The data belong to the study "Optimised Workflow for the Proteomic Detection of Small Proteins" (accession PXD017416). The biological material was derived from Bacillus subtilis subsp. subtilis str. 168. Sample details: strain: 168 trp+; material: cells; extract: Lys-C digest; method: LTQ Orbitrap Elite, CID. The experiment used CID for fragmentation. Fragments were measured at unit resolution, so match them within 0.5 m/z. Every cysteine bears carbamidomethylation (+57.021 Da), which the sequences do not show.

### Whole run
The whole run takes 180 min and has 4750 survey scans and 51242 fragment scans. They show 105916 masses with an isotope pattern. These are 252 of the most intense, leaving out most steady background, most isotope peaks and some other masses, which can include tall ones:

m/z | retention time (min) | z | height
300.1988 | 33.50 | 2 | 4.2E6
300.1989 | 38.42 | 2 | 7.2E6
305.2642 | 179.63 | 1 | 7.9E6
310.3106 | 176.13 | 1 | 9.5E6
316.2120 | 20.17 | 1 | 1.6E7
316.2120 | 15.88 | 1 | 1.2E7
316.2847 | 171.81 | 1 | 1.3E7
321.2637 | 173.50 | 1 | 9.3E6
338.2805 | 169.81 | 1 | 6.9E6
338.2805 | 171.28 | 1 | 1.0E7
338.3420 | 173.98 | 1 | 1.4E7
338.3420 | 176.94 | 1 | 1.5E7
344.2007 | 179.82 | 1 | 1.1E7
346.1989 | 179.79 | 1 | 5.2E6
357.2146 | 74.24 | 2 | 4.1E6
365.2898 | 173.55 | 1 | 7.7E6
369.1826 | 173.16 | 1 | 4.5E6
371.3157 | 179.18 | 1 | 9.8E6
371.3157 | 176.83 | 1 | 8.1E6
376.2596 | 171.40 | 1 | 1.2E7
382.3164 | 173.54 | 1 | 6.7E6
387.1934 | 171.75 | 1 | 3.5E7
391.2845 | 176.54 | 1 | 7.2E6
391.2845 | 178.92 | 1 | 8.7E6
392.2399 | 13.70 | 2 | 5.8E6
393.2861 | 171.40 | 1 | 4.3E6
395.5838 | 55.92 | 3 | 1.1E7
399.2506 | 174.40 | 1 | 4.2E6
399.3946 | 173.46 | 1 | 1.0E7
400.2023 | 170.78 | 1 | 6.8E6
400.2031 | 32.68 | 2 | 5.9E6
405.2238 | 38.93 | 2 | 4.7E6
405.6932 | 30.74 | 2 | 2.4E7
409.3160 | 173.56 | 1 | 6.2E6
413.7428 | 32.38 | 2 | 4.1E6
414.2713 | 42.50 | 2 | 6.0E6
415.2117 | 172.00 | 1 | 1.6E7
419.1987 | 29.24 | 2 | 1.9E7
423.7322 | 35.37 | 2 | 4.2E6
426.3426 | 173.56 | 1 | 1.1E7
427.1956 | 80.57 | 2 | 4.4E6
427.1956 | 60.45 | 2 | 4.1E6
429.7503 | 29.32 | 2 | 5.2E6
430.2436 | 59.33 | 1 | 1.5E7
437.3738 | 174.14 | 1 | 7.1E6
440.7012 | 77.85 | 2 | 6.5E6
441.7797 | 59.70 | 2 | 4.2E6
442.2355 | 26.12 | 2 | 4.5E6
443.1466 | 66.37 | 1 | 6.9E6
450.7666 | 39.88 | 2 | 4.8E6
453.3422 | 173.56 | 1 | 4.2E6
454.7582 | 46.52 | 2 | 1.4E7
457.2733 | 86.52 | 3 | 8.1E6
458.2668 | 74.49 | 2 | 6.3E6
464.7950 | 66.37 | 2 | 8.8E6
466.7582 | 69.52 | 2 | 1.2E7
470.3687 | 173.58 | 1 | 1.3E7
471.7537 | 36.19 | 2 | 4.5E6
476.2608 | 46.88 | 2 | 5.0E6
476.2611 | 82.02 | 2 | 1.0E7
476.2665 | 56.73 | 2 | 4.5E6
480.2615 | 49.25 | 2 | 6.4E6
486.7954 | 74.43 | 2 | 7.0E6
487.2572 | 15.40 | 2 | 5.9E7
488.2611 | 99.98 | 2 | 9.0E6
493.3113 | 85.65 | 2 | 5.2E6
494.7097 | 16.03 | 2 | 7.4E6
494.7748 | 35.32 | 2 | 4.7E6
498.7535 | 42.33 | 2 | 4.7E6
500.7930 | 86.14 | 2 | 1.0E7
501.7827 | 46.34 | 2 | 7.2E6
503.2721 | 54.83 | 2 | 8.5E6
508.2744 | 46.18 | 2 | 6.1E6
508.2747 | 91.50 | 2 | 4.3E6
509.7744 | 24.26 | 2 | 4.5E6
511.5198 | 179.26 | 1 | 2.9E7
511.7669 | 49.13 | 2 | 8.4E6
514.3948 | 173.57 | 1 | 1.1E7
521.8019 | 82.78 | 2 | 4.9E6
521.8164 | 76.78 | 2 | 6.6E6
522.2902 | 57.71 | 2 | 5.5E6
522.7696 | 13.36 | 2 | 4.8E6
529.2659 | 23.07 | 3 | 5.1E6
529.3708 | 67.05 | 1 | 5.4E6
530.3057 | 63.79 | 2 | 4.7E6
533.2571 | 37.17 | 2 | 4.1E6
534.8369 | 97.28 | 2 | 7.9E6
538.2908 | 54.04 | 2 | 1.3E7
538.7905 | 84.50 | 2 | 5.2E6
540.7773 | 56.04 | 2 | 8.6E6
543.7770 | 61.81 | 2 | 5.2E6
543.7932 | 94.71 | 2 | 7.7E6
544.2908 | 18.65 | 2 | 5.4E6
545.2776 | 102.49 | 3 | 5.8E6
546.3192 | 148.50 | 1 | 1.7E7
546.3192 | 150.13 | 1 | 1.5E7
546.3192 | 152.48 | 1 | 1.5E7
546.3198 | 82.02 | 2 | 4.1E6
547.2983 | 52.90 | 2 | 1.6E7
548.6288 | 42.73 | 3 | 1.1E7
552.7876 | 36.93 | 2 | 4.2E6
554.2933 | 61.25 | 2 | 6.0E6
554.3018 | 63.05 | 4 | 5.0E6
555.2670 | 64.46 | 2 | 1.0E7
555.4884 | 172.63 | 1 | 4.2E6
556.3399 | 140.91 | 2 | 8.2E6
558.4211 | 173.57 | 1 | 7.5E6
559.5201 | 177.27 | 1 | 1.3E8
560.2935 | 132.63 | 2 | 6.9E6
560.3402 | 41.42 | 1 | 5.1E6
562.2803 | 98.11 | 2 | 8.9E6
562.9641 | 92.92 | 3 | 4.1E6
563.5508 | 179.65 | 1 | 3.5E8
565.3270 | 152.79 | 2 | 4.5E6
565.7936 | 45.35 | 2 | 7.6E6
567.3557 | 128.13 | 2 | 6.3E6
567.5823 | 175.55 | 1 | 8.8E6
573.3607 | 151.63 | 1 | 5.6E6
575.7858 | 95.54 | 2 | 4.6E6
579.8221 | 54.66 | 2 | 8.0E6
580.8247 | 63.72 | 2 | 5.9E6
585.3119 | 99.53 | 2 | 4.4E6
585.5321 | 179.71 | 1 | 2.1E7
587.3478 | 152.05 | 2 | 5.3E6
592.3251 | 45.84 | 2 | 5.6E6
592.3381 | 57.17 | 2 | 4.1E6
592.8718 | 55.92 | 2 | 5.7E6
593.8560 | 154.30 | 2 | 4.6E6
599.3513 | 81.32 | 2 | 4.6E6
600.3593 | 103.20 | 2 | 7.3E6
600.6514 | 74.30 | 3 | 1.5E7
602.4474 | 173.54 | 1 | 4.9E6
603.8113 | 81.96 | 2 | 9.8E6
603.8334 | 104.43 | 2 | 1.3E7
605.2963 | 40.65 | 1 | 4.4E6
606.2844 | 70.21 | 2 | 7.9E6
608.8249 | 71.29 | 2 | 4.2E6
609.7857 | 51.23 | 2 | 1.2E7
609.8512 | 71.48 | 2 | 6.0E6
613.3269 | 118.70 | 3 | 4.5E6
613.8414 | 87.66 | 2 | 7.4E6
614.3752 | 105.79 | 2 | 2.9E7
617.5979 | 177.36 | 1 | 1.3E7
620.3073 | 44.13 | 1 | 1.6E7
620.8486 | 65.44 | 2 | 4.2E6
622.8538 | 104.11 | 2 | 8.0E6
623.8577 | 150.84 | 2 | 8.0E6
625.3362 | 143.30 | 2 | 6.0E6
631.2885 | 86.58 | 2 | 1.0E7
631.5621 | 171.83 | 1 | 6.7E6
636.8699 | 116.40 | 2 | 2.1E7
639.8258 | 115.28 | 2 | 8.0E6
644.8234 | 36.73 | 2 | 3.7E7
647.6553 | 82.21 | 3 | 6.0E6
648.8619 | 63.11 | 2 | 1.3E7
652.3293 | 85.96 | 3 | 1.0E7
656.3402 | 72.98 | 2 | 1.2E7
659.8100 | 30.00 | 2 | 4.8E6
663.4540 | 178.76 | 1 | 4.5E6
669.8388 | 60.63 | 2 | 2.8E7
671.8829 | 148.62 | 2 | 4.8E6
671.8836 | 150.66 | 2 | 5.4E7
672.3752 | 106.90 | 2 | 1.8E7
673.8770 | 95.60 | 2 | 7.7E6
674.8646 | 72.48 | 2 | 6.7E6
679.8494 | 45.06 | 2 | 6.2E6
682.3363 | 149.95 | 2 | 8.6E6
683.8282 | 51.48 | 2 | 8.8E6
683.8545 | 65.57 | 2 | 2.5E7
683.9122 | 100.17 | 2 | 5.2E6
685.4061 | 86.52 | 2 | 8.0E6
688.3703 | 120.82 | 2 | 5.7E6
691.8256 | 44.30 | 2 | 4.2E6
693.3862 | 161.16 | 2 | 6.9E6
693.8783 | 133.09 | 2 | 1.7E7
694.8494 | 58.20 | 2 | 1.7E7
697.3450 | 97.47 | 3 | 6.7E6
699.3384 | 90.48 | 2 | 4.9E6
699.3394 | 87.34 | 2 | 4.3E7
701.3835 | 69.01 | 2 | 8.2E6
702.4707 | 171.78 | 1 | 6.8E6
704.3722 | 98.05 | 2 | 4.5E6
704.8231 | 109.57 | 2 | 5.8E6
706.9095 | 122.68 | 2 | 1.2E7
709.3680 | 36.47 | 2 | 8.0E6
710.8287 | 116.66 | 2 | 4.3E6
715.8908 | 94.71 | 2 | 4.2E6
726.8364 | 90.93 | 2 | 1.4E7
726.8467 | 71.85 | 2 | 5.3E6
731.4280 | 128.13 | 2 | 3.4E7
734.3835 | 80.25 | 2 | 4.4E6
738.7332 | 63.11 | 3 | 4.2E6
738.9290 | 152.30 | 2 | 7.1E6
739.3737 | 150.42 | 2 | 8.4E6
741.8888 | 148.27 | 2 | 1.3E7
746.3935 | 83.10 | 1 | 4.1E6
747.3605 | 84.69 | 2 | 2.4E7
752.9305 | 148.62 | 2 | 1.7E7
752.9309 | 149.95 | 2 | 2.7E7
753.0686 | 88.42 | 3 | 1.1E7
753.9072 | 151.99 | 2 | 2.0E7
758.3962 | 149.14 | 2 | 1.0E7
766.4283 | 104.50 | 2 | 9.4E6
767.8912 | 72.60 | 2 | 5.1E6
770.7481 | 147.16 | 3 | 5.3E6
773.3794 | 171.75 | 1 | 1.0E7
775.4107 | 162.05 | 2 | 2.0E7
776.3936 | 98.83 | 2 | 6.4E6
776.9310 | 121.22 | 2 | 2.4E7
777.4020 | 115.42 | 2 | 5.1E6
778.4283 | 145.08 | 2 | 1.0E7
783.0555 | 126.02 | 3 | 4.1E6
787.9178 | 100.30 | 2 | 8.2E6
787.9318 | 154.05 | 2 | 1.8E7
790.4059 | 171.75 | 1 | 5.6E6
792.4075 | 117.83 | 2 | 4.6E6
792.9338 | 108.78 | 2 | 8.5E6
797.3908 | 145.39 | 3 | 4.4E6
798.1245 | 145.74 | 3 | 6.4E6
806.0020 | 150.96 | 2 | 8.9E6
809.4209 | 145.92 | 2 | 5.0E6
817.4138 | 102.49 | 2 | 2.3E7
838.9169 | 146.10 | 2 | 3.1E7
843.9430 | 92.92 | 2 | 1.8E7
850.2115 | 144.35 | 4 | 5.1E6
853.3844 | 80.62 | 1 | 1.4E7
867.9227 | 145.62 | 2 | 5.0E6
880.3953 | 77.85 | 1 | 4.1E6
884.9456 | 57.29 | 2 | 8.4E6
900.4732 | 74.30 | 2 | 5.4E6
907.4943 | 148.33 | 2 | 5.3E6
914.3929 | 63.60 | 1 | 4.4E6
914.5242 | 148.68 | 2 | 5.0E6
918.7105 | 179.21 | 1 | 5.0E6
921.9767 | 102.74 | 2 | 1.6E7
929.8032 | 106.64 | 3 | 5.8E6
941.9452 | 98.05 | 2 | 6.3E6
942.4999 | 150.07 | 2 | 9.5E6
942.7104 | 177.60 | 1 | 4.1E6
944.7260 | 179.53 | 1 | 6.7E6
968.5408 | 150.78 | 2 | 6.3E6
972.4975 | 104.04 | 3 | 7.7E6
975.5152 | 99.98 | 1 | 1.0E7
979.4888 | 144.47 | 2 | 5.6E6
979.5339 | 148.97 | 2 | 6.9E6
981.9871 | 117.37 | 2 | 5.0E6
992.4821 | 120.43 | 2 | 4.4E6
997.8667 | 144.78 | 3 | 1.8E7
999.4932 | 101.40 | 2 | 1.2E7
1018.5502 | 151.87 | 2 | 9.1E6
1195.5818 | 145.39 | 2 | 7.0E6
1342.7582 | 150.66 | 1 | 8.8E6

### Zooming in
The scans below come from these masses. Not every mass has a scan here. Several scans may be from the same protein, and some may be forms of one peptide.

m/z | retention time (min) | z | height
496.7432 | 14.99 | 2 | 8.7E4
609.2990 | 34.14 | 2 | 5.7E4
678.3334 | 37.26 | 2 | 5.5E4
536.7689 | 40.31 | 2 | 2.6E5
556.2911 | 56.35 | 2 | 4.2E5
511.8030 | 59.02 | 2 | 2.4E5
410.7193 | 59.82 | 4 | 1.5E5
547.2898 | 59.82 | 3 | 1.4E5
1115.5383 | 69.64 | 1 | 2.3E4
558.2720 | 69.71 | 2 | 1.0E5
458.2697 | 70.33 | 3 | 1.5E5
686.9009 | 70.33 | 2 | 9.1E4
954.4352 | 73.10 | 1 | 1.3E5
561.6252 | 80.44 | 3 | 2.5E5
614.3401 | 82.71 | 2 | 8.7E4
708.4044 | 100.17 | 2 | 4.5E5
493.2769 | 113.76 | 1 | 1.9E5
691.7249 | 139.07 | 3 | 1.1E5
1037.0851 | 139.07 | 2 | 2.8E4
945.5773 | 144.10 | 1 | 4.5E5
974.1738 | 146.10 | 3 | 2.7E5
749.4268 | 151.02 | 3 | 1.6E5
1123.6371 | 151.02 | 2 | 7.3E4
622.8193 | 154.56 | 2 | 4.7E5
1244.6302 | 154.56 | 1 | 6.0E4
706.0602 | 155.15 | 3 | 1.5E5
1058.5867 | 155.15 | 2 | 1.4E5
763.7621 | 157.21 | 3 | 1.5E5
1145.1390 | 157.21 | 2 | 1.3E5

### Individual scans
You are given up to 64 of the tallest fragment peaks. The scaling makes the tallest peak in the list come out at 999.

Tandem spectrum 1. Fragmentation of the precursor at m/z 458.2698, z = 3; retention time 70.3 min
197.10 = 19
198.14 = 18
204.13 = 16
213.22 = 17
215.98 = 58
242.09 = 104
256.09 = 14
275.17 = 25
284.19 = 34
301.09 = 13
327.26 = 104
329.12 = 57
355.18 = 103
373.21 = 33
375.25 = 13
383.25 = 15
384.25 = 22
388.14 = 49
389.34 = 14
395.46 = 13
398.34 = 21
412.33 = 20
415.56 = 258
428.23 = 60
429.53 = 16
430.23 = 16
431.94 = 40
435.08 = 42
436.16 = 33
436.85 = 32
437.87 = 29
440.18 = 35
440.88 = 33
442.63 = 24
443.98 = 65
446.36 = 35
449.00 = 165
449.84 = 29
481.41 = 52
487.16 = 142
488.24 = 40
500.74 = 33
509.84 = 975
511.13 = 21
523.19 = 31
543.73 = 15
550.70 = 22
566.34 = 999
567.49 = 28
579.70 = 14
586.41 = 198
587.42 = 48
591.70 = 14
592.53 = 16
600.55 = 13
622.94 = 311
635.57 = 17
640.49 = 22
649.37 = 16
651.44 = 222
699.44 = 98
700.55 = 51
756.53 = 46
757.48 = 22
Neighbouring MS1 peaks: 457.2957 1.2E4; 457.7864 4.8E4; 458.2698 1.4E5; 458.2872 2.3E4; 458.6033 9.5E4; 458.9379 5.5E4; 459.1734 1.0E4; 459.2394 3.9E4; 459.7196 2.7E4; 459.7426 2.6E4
Interpretation: AGILGVGRYIPEK, 0.99
From: Beta-ketoacyl-[acyl-carrier-protein] synthase III 1 (fabHA, O34746)
Ions assigned: 373.21 [y3], 431.94 [y7++], 481.41 [y8++], 509.84 [y9++], 566.34 [y10++], 622.94 [y11++], 415.56 [y11+++], 651.44 [y12++], 242.09 [b3], 355.18 [b4], 327.26 [a4]

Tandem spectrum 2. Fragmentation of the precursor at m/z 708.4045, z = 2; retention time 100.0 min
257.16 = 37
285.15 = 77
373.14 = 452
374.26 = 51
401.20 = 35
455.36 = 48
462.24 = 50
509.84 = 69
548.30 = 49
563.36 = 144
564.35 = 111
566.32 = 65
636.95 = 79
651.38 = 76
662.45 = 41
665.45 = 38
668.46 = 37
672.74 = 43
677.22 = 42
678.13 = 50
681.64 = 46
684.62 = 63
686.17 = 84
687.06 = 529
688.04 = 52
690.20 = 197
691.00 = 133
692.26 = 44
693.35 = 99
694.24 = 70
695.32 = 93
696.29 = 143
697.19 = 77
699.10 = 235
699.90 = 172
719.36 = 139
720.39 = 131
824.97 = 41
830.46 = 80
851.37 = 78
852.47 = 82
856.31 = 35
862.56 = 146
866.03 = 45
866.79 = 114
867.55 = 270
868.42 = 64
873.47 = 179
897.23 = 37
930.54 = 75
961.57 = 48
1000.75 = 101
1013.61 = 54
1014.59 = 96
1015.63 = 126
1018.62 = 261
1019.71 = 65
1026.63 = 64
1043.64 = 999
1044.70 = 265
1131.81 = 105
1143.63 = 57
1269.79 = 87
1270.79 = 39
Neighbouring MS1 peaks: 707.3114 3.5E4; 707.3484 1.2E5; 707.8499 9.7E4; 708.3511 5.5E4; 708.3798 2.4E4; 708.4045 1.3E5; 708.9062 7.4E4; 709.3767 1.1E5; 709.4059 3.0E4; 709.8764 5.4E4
Relative to scan 1, this peptide measures about 43.01 Da heavier. The peaks in common include scan 1's y3 and y9++. Moved by the same mass: scan 1's b3 to 285.15.
Interpretation: [Carbamyl]-AGILGVGRYIPEK, 0.80; or something unlisted, 0.20
From: Beta-ketoacyl-[acyl-carrier-protein] synthase III 1 (fabHA, O34746), if the peptide is right
Ions assigned: 373.14 [y3], 862.56 [y7], 961.57 [y8], 1018.62 [y9], 509.84 [y9++], 1131.81 [y10], 285.15 [b3], 455.36 [b5], 930.54 [b9], 1043.64 [b10], 1269.79 [b12], 1026.63 [b10-NH3], 257.16 [a3], 1015.63 [a10], 374.26 [y3 iso1], 1019.71 [y9 iso1], 1044.70 [b10 iso1], 1270.79 [b12 iso1]

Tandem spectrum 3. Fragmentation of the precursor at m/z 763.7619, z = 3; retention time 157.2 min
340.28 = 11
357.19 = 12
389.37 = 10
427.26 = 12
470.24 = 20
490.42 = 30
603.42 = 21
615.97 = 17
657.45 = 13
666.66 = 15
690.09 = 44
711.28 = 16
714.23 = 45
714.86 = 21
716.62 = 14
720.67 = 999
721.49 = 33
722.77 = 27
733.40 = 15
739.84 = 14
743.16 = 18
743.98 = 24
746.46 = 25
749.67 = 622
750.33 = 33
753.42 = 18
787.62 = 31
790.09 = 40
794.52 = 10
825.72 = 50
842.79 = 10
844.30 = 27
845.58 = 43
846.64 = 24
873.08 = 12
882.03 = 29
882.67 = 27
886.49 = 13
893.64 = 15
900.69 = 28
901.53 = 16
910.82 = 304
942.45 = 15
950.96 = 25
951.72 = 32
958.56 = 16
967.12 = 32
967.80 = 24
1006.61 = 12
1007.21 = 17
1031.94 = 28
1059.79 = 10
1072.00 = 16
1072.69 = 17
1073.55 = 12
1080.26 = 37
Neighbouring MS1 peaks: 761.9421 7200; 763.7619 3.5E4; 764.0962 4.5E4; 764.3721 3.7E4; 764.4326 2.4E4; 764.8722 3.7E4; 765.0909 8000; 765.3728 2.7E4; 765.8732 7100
Interpretation: [Carbamyl]-SPEIGLATVYRTLELLTELK, 0.85; or something unlisted, 0.15
From: Ferric uptake regulation protein (fur, P54574)
Ions assigned: 490.42 [y4], 603.42 [y5], 845.58 [y7], 690.09 [y11++], 790.09 [y13++], 825.72 [y14++], 882.03 [y15++], 910.82 [y16++], 967.12 [y17++], 1031.94 [y18++], 1080.26 [y19++], 720.67 [y19+++], 787.62 [b14++], 900.69 [b16++], 950.96 [b17++], 846.64 [y7 iso1]

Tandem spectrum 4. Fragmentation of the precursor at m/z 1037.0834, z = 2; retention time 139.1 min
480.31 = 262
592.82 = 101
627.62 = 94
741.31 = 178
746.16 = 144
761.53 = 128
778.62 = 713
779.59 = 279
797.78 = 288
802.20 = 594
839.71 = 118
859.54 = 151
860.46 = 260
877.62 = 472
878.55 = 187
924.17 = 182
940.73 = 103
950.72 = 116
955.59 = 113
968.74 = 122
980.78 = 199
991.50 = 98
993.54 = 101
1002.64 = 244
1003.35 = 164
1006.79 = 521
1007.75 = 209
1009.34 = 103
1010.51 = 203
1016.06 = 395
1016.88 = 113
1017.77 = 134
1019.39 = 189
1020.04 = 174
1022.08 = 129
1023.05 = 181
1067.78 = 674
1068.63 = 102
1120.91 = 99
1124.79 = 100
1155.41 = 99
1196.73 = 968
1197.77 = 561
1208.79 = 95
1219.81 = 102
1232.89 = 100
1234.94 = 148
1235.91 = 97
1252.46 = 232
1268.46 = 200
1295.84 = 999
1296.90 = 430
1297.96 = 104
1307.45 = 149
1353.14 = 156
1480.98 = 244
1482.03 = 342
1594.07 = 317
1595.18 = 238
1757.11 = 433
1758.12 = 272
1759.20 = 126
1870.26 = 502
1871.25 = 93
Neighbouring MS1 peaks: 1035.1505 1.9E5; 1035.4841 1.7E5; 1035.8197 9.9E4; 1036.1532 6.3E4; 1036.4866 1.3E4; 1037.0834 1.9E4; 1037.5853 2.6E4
Interpretation: IIEDLVREVEVGQLYLGK, 0.99
From: Polyribonucleotide nucleotidyltransferase (pnp, P50849)
Ions assigned: 480.31 [y4], 778.62 [y7], 877.62 [y8], 1006.79 [y9], 1234.94 [y11], 802.20 [y14++], 924.17 [y16++], 980.78 [y17++], 839.71 [b7], 968.74 [b8], 1067.78 [b9], 1196.73 [b10], 1295.84 [b11], 1480.98 [b13], 741.31 [b13++], 1594.07 [b14], 797.78 [b14++], 1757.11 [b15], 1870.26 [b16], 761.53 [y7-NH3], 950.72 [b8-H2O], 940.73 [a8], 859.54 [y15++ or y8-H2O], 779.59 [y7 iso1], 878.55 [y8 iso1], 1007.75 [y9 iso1], 1068.63 [b9 iso1], 1197.77 [b10 iso1], 1235.91 [y11 iso1], 1296.90 [b11 iso1], 1595.18 [b14 iso1], 1758.12 [b15 iso1], 1871.25 [b16 iso1]

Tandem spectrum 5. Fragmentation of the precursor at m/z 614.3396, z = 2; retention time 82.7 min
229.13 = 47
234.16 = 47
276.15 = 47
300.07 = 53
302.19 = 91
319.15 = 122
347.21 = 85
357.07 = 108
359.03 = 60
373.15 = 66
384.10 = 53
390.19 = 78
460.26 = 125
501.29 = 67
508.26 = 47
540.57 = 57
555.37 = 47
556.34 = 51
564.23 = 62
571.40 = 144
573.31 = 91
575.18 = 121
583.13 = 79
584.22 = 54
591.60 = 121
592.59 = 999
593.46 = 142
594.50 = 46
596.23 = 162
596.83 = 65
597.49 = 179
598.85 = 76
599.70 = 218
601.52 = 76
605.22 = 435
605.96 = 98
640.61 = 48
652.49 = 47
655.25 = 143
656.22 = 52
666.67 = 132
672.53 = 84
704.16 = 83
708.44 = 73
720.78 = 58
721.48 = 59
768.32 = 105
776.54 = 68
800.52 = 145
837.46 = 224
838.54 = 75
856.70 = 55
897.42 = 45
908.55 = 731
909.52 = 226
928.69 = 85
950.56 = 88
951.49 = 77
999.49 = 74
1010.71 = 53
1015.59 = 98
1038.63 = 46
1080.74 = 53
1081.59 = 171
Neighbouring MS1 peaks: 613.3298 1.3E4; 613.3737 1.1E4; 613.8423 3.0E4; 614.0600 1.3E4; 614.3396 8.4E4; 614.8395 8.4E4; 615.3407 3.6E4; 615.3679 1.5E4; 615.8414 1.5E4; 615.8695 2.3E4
Interpretation: [Carbamyl]-GQAQQVIELAK, 0.90
From: Putative TrmH family tRNA/rRNA methyltransferase YacO (yacO, Q06753)
Ions assigned: 460.26 [y4], 573.31 [y5], 672.53 [y6], 800.52 [y7], 999.49 [y9], 229.13 [b2], 300.07 [b3], 655.25 [b6], 768.32 [b7], 897.42 [b8], 1081.59 [b10], 605.22 [prec-H2O++], 656.22 [b6 iso1]

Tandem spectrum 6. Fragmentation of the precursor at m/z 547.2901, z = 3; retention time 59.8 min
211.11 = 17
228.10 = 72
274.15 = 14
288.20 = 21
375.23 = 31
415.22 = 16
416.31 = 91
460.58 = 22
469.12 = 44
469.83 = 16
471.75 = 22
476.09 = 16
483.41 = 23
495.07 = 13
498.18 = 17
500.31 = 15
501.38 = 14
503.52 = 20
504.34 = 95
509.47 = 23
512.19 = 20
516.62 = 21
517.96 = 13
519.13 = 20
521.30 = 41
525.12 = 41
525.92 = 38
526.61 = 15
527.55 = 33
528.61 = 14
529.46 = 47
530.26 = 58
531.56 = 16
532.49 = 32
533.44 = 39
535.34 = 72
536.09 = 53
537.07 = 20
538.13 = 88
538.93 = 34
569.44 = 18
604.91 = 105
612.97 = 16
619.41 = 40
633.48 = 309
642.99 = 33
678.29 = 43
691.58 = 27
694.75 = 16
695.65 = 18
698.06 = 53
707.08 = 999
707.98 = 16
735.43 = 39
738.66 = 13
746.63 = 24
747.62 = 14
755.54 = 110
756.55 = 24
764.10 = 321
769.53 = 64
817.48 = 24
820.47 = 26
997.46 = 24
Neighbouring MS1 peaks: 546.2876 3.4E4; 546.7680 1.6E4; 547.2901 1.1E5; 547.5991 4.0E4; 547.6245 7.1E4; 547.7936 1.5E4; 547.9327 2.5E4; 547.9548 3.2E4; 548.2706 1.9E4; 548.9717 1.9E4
Interpretation: INFGDGVSRYDLRK, 0.99
From: Ferric uptake regulation protein (fur, P54574)
Ions assigned: 416.31 [y3], 604.91 [y10++], 633.48 [y11++], 707.08 [y12++], 764.10 [y13++], 228.10 [b2], 375.23 [b3], 538.13 [y9-H2O++], 530.26 [b5-NH3]

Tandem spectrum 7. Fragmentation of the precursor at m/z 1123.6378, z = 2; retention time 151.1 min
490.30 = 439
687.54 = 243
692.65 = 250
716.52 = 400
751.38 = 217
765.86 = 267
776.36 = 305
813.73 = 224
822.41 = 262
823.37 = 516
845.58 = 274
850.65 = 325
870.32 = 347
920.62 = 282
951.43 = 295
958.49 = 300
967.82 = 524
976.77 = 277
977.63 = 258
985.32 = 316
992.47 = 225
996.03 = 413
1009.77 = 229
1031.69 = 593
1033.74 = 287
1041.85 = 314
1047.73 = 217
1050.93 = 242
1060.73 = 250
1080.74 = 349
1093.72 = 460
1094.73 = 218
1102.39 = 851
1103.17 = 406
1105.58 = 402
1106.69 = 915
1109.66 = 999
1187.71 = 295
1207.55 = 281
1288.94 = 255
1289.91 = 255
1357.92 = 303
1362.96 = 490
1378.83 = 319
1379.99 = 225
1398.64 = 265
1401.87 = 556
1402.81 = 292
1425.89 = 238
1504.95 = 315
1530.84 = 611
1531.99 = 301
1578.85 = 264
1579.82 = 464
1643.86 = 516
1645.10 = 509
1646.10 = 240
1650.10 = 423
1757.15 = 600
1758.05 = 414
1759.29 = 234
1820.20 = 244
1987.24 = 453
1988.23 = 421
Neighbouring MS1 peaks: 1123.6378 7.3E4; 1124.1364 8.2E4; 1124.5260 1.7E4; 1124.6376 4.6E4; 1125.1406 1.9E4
Interpretation: SPEIGLATVYRTLELLTELK, 0.99
From: Ferric uptake regulation protein (fur, P54574)
Ions assigned: 490.30 [y4], 716.52 [y6], 845.58 [y7], 958.49 [y8], 1378.83 [y11], 1578.85 [y13], 1650.10 [y14], 1820.20 [y16], 1187.71 [b11], 1288.94 [b12], 1401.87 [b13], 1530.84 [b14], 1643.86 [b15], 1757.15 [b16], 1987.24 [b18], 1050.93 [b19++], 751.38 [b8-H2O], 850.65 [b9-H2O], 1031.69 [b10 or y18++], 1289.91 [b12 iso1], 1379.99 [y11 iso1], 1402.81 [b13 iso1], 1531.99 [b14 iso1], 1758.05 [b16 iso1], 1988.23 [b18 iso1]

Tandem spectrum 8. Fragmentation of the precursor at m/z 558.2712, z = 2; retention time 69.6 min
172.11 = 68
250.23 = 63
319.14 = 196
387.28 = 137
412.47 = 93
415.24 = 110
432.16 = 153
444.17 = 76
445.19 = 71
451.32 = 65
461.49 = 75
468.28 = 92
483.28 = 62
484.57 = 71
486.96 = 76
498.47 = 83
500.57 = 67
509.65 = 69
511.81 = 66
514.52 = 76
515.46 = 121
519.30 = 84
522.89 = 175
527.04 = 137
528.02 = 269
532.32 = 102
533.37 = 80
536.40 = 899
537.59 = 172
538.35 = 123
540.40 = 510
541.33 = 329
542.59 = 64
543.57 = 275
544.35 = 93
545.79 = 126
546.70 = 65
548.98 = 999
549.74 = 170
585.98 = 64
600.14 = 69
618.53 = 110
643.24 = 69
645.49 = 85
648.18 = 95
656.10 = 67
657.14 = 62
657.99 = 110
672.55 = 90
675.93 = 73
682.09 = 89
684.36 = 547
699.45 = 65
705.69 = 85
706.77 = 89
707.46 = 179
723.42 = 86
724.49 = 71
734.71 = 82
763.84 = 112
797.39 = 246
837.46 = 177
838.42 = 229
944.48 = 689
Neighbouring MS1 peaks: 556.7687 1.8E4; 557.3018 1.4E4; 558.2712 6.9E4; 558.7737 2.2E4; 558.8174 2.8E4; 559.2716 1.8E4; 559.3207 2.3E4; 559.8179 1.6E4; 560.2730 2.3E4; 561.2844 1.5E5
Interpretation: [Carbamyl]-QFIESGTYK, 0.90
From: Beta-ketoacyl-[acyl-carrier-protein] synthase III 1 (fabHA, O34746)
Ions assigned: 468.28 [y4], 684.36 [y6], 797.39 [y7], 944.48 [y8], 172.11 [b1], 319.14 [b2], 432.16 [b3], 648.18 [b5], 415.24 [b3-NH3], 548.98 [prec-H2O++]

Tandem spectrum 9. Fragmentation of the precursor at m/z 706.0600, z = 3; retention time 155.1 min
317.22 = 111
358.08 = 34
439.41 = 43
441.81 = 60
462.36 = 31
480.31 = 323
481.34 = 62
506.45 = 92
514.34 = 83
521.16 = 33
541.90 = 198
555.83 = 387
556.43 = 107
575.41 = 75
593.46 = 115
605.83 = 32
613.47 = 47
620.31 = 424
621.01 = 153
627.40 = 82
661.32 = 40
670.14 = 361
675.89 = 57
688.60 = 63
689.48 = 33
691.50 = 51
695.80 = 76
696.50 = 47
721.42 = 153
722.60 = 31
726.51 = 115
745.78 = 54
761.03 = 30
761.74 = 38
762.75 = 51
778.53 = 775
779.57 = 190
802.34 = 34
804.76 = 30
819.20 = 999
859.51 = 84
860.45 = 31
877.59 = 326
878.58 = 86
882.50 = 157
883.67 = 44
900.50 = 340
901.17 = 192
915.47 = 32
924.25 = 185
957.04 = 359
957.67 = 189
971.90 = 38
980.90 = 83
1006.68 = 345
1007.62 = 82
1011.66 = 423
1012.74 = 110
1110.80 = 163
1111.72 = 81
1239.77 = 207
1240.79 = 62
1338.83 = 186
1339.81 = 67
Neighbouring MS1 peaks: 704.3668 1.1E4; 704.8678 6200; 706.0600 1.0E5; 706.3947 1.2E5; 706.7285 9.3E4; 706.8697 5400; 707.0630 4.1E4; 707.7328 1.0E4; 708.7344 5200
Against scan 4, this peptide measures about 43.01 Da heavier. Shared peaks include scan 4's y4, y7, y8, y9, y14++, y16++ and y17++. Moved by the same mass: scan 4's b7 to 882.50, b8 to 1011.66, b9 to 1110.80, b10 to 1239.77, b11 to 1338.83.
Interpretation: [Carbamyl]-IIEDLVREVEVGQLYLGK, 0.85; or something unlisted, 0.15
From: Polyribonucleotide nucleotidyltransferase (pnp, P50849)
Ions assigned: 317.22 [y3], 480.31 [y4], 593.46 [y5], 721.42 [y6], 778.53 [y7], 877.59 [y8], 439.41 [y8++], 1006.68 [y9], 745.78 [y13++], 802.34 [y14++], 924.25 [y16++], 980.90 [y17++], 514.34 [b4], 627.40 [b5], 726.51 [b6], 882.50 [b7], 441.81 [b7++], 1011.66 [b8], 506.45 [b8++], 1110.80 [b9], 555.83 [b9++], 1239.77 [b10], 620.31 [b10++], 1338.83 [b11], 670.14 [b11++], 762.75 [b13++], 819.20 [b14++], 900.50 [b15++], 957.04 [b16++], 462.36 [y4-H2O], 575.41 [y5-H2O], 859.51 [y15++ or y8-H2O], 481.34 [y4 iso1], 722.60 [y6 iso1], 779.57 [y7 iso1], 878.58 [y8 iso1], 883.67 [b7 iso1], 1007.62 [y9 iso1], 1012.74 [b8 iso1], 1111.72 [b9 iso1], 1240.79 [b10 iso1], 1339.81 [b11 iso1]

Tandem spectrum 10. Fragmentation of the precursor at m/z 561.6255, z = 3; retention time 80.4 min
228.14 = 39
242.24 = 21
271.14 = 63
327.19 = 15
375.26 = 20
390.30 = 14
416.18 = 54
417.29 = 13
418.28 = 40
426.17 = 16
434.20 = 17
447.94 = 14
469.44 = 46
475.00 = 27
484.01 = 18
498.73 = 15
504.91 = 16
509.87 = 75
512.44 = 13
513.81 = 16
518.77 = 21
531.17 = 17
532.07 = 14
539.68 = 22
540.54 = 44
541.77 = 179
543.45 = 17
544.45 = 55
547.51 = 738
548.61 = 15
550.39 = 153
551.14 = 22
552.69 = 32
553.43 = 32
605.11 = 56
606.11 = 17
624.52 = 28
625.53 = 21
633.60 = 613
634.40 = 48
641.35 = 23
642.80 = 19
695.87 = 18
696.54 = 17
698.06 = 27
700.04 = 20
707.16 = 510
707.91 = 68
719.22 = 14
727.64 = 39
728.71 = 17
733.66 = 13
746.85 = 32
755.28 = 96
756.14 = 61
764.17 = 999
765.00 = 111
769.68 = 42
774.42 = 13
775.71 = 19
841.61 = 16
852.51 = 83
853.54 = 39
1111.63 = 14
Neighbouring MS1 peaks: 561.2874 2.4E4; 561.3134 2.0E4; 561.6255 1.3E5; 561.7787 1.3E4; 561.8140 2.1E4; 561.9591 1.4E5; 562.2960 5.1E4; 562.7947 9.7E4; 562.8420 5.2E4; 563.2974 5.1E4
Compared with scan 6, this peptide measures about 43.01 Da heavier. Shared peaks include scan 6's y3, y10++, y11++, y12++ and y13++. Shifted by that mass: that scan's b2 to 271.14, b3 to 418.28.
Interpretation: [Carbamyl]-INFGDGVSRYDLRK, 0.85; or something unlisted, 0.15
From: Ferric uptake regulation protein (fur, P54574)
Ions assigned: 416.18 [y3], 469.44 [y7++], 518.77 [y8++], 547.51 [y9++], 605.11 [y10++], 633.60 [y11++], 707.16 [y12++], 764.17 [y13++], 271.14 [b2], 418.28 [b3], 755.28 [y13-H2O++ or y13-NH3++], 417.29 [y3 iso1]

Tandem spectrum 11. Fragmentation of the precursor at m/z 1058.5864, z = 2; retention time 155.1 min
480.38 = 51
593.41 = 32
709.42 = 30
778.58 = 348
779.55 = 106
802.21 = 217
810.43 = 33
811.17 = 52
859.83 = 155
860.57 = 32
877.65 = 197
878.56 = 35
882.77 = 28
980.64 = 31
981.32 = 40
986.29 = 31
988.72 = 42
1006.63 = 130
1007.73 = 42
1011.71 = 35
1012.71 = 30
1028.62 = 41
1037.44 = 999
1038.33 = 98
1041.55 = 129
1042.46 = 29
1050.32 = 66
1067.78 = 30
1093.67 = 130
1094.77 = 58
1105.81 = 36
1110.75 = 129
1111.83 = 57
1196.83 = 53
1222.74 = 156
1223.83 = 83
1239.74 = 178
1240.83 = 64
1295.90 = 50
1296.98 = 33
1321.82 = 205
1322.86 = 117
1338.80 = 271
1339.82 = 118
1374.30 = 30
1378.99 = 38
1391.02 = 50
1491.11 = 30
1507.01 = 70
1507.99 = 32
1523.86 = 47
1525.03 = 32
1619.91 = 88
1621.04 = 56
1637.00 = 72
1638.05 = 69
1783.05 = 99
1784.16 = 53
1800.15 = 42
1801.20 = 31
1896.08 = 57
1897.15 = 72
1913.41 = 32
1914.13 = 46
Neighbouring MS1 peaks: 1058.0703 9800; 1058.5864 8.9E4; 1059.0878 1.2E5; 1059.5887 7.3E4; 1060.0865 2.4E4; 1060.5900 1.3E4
The same neutral mass as scan 9, at another charge and at about the same time. Recurring here: that scan's b11, y4, y5, y7, y8, y9, y14++ and y17++.
Interpretation: [Carbamyl]-IIEDLVREVEVGQLYLGK, 0.85; or something unlisted, 0.15
From: Polyribonucleotide nucleotidyltransferase (pnp, P50849)
Ions assigned: 480.38 [y4], 593.41 [y5], 778.58 [y7], 877.65 [y8], 1006.63 [y9], 1105.81 [y10], 802.21 [y14++], 859.83 [y15++], 980.64 [y17++], 1011.71 [b8], 1110.75 [b9], 1239.74 [b10], 1338.80 [b11], 1523.86 [b13], 1637.00 [b14], 1800.15 [b15], 860.57 [y8-NH3], 988.72 [y9-H2O], 1093.67 [b9-NH3], 1222.74 [b10-NH3], 1321.82 [b11-NH3], 1507.01 [b13-NH3], 1619.91 [b14-NH3], 1783.05 [b15-NH3], 1896.08 [b16-NH3], 779.55 [y7 iso1], 878.56 [y8 iso1], 1007.73 [y9 iso1], 1094.77 [b9-NH3 iso1], 1111.83 [b9 iso1], 1223.83 [b10-NH3 iso1], 1240.83 [b10 iso1], 1322.86 [b11-NH3 iso1], 1339.82 [b11 iso1], 1507.99 [b13-NH3 iso1], 1525.03 [b13 iso1], 1621.04 [b14-NH3 iso1], 1638.05 [b14 iso1], 1784.16 [b15-NH3 iso1], 1801.20 [b15 iso1], 1897.15 [b16-NH3 iso1]

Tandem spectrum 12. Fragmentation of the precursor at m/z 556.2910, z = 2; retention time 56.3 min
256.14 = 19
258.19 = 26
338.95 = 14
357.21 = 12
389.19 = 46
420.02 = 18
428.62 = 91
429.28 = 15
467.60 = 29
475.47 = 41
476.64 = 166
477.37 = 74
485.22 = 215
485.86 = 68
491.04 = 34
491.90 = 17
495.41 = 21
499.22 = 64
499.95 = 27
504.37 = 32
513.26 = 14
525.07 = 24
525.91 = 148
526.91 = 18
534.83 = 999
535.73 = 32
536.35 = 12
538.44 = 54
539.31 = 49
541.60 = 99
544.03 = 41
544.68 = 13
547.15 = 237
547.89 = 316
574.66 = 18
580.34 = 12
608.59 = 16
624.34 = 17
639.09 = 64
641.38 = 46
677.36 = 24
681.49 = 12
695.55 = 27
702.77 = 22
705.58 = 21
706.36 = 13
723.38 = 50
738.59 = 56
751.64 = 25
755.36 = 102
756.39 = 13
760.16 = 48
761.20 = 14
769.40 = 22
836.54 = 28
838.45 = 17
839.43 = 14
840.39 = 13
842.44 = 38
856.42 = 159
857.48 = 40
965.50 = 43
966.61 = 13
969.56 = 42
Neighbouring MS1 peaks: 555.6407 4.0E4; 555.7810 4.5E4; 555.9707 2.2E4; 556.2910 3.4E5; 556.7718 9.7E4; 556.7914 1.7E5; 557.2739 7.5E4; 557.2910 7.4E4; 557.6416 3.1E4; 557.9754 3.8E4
Interpretation: [Carbamyl]-VLTNHDLEK, 0.80; or something unlisted, 0.20
From: Beta-ketoacyl-[acyl-carrier-protein] synthase III 1 (fabHA, O34746), if the peptide is right
Ions assigned: 389.19 [y3], 504.37 [y4], 641.38 [y5], 755.36 [y6], 856.42 [y7], 428.62 [y7++], 969.56 [y8], 485.22 [y8++], 723.38 [b6], 836.54 [b7], 965.50 [b8], 258.19 [y2-H2O], 547.15 [prec-H2O++], 756.39 [y6 iso1], 857.48 [y7 iso1], 966.61 [b8 iso1]

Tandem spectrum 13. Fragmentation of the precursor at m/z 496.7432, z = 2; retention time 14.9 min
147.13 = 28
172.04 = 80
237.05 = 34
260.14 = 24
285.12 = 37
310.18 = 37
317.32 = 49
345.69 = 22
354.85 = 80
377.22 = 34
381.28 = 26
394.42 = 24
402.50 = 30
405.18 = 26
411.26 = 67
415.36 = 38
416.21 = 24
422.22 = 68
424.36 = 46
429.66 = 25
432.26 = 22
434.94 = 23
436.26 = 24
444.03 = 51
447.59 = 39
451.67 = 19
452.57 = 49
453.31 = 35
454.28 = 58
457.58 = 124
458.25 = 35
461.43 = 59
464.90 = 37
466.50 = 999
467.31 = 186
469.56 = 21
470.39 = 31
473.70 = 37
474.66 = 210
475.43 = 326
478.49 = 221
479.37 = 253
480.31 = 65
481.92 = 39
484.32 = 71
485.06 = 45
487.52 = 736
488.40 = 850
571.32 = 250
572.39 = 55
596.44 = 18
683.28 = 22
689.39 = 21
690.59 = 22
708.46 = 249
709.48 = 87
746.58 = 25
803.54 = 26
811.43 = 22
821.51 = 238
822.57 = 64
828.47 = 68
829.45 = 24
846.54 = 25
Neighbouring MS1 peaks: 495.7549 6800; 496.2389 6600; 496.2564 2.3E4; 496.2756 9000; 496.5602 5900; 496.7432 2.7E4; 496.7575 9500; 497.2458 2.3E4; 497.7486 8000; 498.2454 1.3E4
Interpretation: [Carbamyl]-QLHSSSYK, 0.90
From: Ferric uptake regulation protein (fur, P54574)
Ions assigned: 147.13 [y1], 310.18 [y2], 484.32 [y4], 571.32 [y5], 708.46 [y6], 354.85 [y6++], 821.51 [y7], 172.04 [b1], 285.12 [b2], 422.22 [b3], 596.44 [b5], 683.28 [b6], 846.54 [b7], 803.54 [y7-H2O], 405.18 [b3-NH3], 828.47 [b7-H2O], 487.52 [prec-H2O++], 572.39 [y5 iso1], 709.48 [y6 iso1], 822.57 [y7 iso1]

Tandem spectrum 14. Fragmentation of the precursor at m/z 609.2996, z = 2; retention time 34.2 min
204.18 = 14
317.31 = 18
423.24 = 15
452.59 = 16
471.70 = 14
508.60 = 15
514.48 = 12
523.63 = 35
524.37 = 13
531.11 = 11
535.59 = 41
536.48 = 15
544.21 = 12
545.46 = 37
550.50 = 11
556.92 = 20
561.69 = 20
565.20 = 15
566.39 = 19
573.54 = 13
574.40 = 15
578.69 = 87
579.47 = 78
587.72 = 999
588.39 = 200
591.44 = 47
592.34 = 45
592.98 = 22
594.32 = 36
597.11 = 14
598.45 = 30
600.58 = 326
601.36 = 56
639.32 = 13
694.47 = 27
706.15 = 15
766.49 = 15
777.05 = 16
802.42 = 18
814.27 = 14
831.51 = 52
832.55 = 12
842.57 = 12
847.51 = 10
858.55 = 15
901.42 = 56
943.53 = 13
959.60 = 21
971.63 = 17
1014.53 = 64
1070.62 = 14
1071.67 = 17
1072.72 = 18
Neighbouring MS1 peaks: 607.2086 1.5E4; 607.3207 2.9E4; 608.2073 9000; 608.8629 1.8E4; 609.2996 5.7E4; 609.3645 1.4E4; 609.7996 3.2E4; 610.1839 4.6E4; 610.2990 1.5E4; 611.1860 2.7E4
Interpretation: [Carbamyl]-SQQHDYVIGK, 0.85; or something unlisted, 0.15
From: Putative TrmH family tRNA/rRNA methyltransferase YacO (yacO, Q06753)
Ions assigned: 694.47 [y6], 831.51 [y7], 959.60 [y8], 901.42 [b7], 1014.53 [b8], 600.58 [prec-H2O++], 832.55 [y7 iso1]

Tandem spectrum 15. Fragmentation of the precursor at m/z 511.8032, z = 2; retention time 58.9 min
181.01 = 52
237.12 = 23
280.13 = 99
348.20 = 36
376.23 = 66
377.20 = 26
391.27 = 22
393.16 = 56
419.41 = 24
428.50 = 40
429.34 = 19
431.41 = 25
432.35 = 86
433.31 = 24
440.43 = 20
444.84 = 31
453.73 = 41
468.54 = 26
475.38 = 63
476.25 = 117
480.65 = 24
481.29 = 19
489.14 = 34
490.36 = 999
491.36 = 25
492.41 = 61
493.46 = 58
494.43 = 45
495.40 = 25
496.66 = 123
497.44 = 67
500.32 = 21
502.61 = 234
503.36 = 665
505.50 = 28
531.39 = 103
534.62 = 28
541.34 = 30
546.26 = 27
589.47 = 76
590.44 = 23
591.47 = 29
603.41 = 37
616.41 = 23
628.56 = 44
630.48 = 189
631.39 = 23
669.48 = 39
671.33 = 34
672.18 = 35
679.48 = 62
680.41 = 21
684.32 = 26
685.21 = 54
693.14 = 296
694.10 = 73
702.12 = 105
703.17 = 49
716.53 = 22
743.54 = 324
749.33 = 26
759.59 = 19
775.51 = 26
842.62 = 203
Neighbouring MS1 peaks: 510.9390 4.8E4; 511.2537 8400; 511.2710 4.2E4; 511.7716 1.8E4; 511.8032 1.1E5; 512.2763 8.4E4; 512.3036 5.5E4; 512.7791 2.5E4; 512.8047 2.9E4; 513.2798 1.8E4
Interpretation: [Carbamyl]-HVLVVGVEK, 0.90
From: Beta-ketoacyl-[acyl-carrier-protein] synthase III 1 (fabHA, O34746)
Ions assigned: 432.35 [y4], 531.39 [y5], 630.48 [y6], 743.54 [y7], 842.62 [y8], 280.13 [b2], 492.41 [b4], 591.47 [b5], 433.31 [y4 iso1], 631.39 [y6 iso1]

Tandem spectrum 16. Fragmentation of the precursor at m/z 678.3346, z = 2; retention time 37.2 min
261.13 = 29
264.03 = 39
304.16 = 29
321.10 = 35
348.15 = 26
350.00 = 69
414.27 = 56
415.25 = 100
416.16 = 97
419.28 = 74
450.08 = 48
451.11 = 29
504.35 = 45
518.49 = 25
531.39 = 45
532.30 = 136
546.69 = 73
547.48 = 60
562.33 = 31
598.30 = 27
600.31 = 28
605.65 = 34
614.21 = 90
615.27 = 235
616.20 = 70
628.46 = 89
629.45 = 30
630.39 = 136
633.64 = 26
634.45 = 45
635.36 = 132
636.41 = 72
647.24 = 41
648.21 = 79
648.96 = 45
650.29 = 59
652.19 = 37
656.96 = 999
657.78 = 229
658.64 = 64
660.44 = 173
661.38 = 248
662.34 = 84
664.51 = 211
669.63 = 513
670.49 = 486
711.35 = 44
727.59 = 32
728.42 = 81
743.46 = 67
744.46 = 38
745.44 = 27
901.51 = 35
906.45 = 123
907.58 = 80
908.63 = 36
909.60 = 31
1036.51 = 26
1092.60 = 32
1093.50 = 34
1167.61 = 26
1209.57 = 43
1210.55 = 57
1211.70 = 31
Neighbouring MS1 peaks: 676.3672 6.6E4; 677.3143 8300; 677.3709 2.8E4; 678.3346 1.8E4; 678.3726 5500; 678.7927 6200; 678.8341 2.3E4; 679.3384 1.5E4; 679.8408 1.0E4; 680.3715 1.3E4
Interpretation: [Carbamyl]-GYGEYKPVASNK, 0.85; or something unlisted, 0.15
From: Motility protein B (motB, P28612)
Ions assigned: 261.13 [y2], 348.15 [y3], 419.28 [y4], 615.27 [y6], 743.46 [y7], 906.45 [y8], 1092.60 [y10], 628.46 [y11++], 264.03 [b2], 321.10 [b3], 450.08 [b4], 1209.57 [b11], 598.30 [y6-NH3], 669.63 [prec-H2O++], 616.20 [y6 iso1], 744.46 [y7 iso1], 907.58 [y8 iso1]

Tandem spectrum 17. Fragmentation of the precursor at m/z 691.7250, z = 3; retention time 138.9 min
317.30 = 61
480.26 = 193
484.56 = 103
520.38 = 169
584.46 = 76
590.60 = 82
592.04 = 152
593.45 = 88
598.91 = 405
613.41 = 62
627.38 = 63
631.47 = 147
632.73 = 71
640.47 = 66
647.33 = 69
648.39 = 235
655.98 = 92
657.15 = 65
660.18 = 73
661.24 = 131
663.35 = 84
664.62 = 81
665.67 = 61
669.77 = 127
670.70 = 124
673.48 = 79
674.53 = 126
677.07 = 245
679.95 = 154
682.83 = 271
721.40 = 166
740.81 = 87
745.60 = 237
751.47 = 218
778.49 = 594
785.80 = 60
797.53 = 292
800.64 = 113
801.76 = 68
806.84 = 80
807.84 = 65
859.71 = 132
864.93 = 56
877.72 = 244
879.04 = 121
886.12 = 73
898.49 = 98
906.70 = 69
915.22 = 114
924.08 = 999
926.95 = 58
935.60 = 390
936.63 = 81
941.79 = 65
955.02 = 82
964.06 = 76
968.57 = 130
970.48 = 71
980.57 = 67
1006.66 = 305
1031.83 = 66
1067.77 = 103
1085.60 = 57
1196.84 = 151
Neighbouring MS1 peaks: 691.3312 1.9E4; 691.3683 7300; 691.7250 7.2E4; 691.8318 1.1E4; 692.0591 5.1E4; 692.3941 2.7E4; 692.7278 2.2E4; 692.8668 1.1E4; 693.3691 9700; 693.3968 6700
The same neutral mass as scan 4, at another charge and at about the same time. Shared peaks include that scan's b10, b14++, y4, y7, y8, y9, y16++ and y17++.
Interpretation: IIEDLVREVEVGQLYLGK, 0.99
From: Polyribonucleotide nucleotidyltransferase (pnp, P50849)
Ions assigned: 317.30 [y3], 480.26 [y4], 593.45 [y5], 721.40 [y6], 778.49 [y7], 877.72 [y8], 1006.66 [y9], 745.60 [y13++], 859.71 [y15++], 924.08 [y16++], 980.57 [y17++], 584.46 [b5], 968.57 [b8], 1067.77 [b9], 1196.84 [b10], 598.91 [b10++], 677.07 [b12++], 740.81 [b13++], 797.53 [b14++], 879.04 [b15++], 935.60 [b16++], 964.06 [b17++], 915.22 [y16-H2O++], 955.02 [b17-H2O++]

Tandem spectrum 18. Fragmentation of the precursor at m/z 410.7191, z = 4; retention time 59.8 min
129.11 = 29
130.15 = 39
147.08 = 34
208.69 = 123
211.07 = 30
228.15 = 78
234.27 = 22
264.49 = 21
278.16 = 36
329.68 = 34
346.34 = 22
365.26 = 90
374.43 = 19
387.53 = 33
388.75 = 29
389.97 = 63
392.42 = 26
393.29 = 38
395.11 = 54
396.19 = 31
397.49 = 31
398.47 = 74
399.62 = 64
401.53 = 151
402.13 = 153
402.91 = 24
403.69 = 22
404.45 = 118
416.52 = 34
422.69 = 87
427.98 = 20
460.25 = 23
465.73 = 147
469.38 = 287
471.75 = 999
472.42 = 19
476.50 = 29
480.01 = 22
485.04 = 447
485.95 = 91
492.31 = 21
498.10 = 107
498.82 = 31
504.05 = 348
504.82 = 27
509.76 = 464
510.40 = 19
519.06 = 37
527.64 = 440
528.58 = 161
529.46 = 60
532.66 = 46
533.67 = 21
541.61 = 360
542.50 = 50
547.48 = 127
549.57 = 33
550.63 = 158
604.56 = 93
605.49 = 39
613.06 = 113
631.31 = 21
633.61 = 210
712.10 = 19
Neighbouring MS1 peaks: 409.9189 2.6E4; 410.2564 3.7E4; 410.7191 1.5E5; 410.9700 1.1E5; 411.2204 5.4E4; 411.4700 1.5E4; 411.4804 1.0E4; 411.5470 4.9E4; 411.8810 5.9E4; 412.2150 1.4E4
Against scan 10, the neutral mass is about 43.01 Da lighter. Shared peaks include scan 10's y3, y7++, y8++ and y11++.
Interpretation: INFGDGVSRYDLRK, 0.98
From: Ferric uptake regulation protein (fur, P54574)
Ions assigned: 416.52 [y3], 469.38 [y7++], 519.06 [y8++], 633.61 [y11++], 471.75 [y12+++], 509.76 [y13+++], 613.06 [b11++], 547.48 [b5 or y9++]

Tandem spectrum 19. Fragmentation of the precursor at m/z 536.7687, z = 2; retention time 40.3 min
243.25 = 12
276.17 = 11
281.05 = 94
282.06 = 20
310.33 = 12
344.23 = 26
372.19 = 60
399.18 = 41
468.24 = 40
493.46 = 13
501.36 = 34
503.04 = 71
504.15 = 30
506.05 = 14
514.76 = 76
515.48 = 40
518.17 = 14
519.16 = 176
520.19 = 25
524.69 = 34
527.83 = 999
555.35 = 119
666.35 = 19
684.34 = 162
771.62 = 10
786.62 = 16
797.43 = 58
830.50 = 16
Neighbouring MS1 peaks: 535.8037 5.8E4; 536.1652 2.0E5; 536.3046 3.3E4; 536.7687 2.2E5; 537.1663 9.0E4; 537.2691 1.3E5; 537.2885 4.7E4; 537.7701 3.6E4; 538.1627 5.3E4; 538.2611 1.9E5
Compared with scan 8, this peptide measures about 43.01 Da lighter. The peaks in common include scan 8's y4, y6 and y7. Moved by the same mass: that scan's b2 to 276.17.
Interpretation: QFIESGTYK, 0.99
From: Beta-ketoacyl-[acyl-carrier-protein] synthase III 1 (fabHA, O34746)
Ions assigned: 468.24 [y4], 555.35 [y5], 684.34 [y6], 797.43 [y7], 399.18 [y7++], 276.17 [b2], 666.35 [y6-H2O], 372.19 [b3-NH3], 501.36 [b4-NH3], 527.83 [prec-H2O++]

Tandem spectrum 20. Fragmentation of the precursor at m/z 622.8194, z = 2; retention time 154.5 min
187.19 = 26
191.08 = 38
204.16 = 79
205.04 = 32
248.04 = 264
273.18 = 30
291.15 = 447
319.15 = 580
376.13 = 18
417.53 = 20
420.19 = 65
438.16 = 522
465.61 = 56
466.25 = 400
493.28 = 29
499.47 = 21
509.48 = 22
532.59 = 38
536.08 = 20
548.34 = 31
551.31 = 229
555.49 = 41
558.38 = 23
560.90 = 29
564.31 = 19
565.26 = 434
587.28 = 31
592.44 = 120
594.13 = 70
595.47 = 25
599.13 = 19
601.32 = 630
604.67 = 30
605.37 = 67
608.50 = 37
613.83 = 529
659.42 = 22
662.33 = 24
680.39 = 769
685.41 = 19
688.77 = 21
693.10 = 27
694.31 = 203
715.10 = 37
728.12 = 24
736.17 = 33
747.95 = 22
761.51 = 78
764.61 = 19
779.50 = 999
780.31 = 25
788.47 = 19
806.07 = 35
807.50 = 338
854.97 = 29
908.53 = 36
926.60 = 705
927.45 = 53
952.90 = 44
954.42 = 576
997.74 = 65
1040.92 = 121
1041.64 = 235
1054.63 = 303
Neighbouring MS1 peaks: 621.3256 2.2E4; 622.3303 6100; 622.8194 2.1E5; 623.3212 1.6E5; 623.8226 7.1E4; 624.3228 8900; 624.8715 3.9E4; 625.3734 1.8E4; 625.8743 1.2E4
Interpretation: [Carbamyl]-FGAFVEIFSGK, 0.90
From: Polyribonucleotide nucleotidyltransferase (pnp, P50849)
Ions assigned: 204.16 [y2], 438.16 [y4], 551.31 [y5], 680.39 [y6], 779.50 [y7], 926.60 [y8], 499.47 [y9++], 1054.63 [y10], 191.08 [b1], 248.04 [b2], 319.15 [b3], 466.25 [b4], 565.26 [b5], 694.31 [b6], 807.50 [b7], 954.42 [b8], 1041.64 [b9], 187.19 [y2-NH3], 273.18 [y3-H2O], 420.19 [y4-H2O], 662.33 [y6-H2O], 761.51 [y7-H2O], 908.53 [y8-H2O], 291.15 [y3 or a3], 613.83 [prec-H2O++], 780.31 [y7 iso1], 927.45 [y8 iso1]

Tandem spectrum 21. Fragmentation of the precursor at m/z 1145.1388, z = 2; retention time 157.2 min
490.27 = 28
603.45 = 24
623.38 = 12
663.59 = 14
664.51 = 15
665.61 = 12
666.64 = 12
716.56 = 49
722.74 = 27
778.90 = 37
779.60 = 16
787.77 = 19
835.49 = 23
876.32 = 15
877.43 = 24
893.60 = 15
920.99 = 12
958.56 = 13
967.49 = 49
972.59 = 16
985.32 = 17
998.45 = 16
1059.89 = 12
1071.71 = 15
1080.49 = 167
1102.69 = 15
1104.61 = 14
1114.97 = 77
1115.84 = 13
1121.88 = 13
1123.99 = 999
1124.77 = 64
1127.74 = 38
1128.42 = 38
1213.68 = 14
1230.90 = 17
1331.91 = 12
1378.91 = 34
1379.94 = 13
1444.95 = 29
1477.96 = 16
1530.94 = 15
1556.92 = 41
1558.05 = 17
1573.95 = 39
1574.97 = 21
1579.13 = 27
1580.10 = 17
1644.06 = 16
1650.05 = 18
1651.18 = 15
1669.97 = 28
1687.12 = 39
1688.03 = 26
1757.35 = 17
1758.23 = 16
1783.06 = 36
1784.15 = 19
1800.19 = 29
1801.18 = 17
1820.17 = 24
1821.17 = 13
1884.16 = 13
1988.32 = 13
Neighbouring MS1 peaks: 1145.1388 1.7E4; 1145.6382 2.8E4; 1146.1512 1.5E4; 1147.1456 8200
The same neutral mass as scan 3, in a different charge state and at about the same time. The peaks in common include scan 3's y4, y5 and y19++.
Interpretation: [Carbamyl]-SPEIGLATVYRTLELLTELK, 0.85; or something unlisted, 0.15
From: Ferric uptake regulation protein (fur, P54574)
Ions assigned: 490.27 [y4], 603.45 [y5], 716.56 [y6], 1378.91 [y11], 1579.13 [y13], 1820.17 [y16], 1080.49 [y19++], 1444.95 [b13], 1573.95 [b14], 1687.12 [b15], 1800.19 [b16], 1556.92 [b14-NH3], 1669.97 [b15-NH3], 1783.06 [b16-NH3], 1379.94 [y11 iso1], 1558.05 [b14-NH3 iso1], 1574.97 [b14 iso1], 1580.10 [y13 iso1], 1688.03 [b15 iso1], 1784.15 [b16-NH3 iso1], 1801.18 [b16 iso1], 1821.17 [y16 iso1]

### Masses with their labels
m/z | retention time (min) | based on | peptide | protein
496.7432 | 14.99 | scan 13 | [Carbamyl]-QLHSSSYK | fur
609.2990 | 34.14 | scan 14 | [Carbamyl]-SQQHDYVIGK | yacO
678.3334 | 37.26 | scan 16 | [Carbamyl]-GYGEYKPVASNK | motB
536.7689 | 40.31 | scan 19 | QFIESGTYK | fabHA
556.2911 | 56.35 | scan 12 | [Carbamyl]-VLTNHDLEK (uncertain) | fabHA, if the peptide is right
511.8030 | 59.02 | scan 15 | [Carbamyl]-HVLVVGVEK | fabHA
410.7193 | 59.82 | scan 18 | INFGDGVSRYDLRK | fur
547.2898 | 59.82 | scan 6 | INFGDGVSRYDLRK | fur
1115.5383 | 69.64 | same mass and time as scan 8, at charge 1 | [Carbamyl]-QFIESGTYK | fabHA
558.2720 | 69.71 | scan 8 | [Carbamyl]-QFIESGTYK | fabHA
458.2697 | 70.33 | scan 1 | AGILGVGRYIPEK | fabHA
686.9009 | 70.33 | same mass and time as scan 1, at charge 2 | AGILGVGRYIPEK | fabHA
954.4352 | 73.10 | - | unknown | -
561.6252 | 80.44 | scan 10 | [Carbamyl]-INFGDGVSRYDLRK | fur
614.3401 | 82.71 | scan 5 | [Carbamyl]-GQAQQVIELAK | yacO
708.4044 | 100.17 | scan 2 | [Carbamyl]-AGILGVGRYIPEK (uncertain) | fabHA, if the peptide is right
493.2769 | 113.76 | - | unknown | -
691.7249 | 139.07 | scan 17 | IIEDLVREVEVGQLYLGK | pnp
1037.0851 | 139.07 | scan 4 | IIEDLVREVEVGQLYLGK | pnp
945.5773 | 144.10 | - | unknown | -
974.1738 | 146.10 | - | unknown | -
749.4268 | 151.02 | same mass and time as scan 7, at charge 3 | SPEIGLATVYRTLELLTELK | fur
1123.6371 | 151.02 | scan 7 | SPEIGLATVYRTLELLTELK | fur
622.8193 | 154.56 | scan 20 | [Carbamyl]-FGAFVEIFSGK | pnp
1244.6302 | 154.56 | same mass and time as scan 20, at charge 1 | [Carbamyl]-FGAFVEIFSGK | pnp
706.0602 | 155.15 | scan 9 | [Carbamyl]-IIEDLVREVEVGQLYLGK | pnp
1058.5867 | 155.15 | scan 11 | [Carbamyl]-IIEDLVREVEVGQLYLGK | pnp
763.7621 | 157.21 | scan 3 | [Carbamyl]-SPEIGLATVYRTLELLTELK | fur
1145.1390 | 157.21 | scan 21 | [Carbamyl]-SPEIGLATVYRTLELLTELK | fur

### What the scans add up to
- Scans 1, 8, 15 and 19: 3 peptides of Beta-ketoacyl-[acyl-carrier-protein] synthase III 1 (fabHA, O34746). These scans cover residues 3-15 and 124-141 of its 312 residues. Scans 2 and 12 may belong here too.
- Scans 3, 6, 7, 10, 13, 18 and 21: 3 peptides of Ferric uptake regulation protein (fur, P54574). These scans cover residues 11-18, 51-70 and 75-88 of its 149 residues.
- Scans 4, 9, 11, 17 and 20: 2 peptides of Polyribonucleotide nucleotidyltransferase (pnp, P50849). These scans cover residues 612-629 and 636-646 of its 705 residues.
- Scans 5 and 14: 2 peptides of Putative TrmH family tRNA/rRNA methyltransferase YacO (yacO, Q06753). These scans cover residues 2-11 and 36-46 of its 249 residues.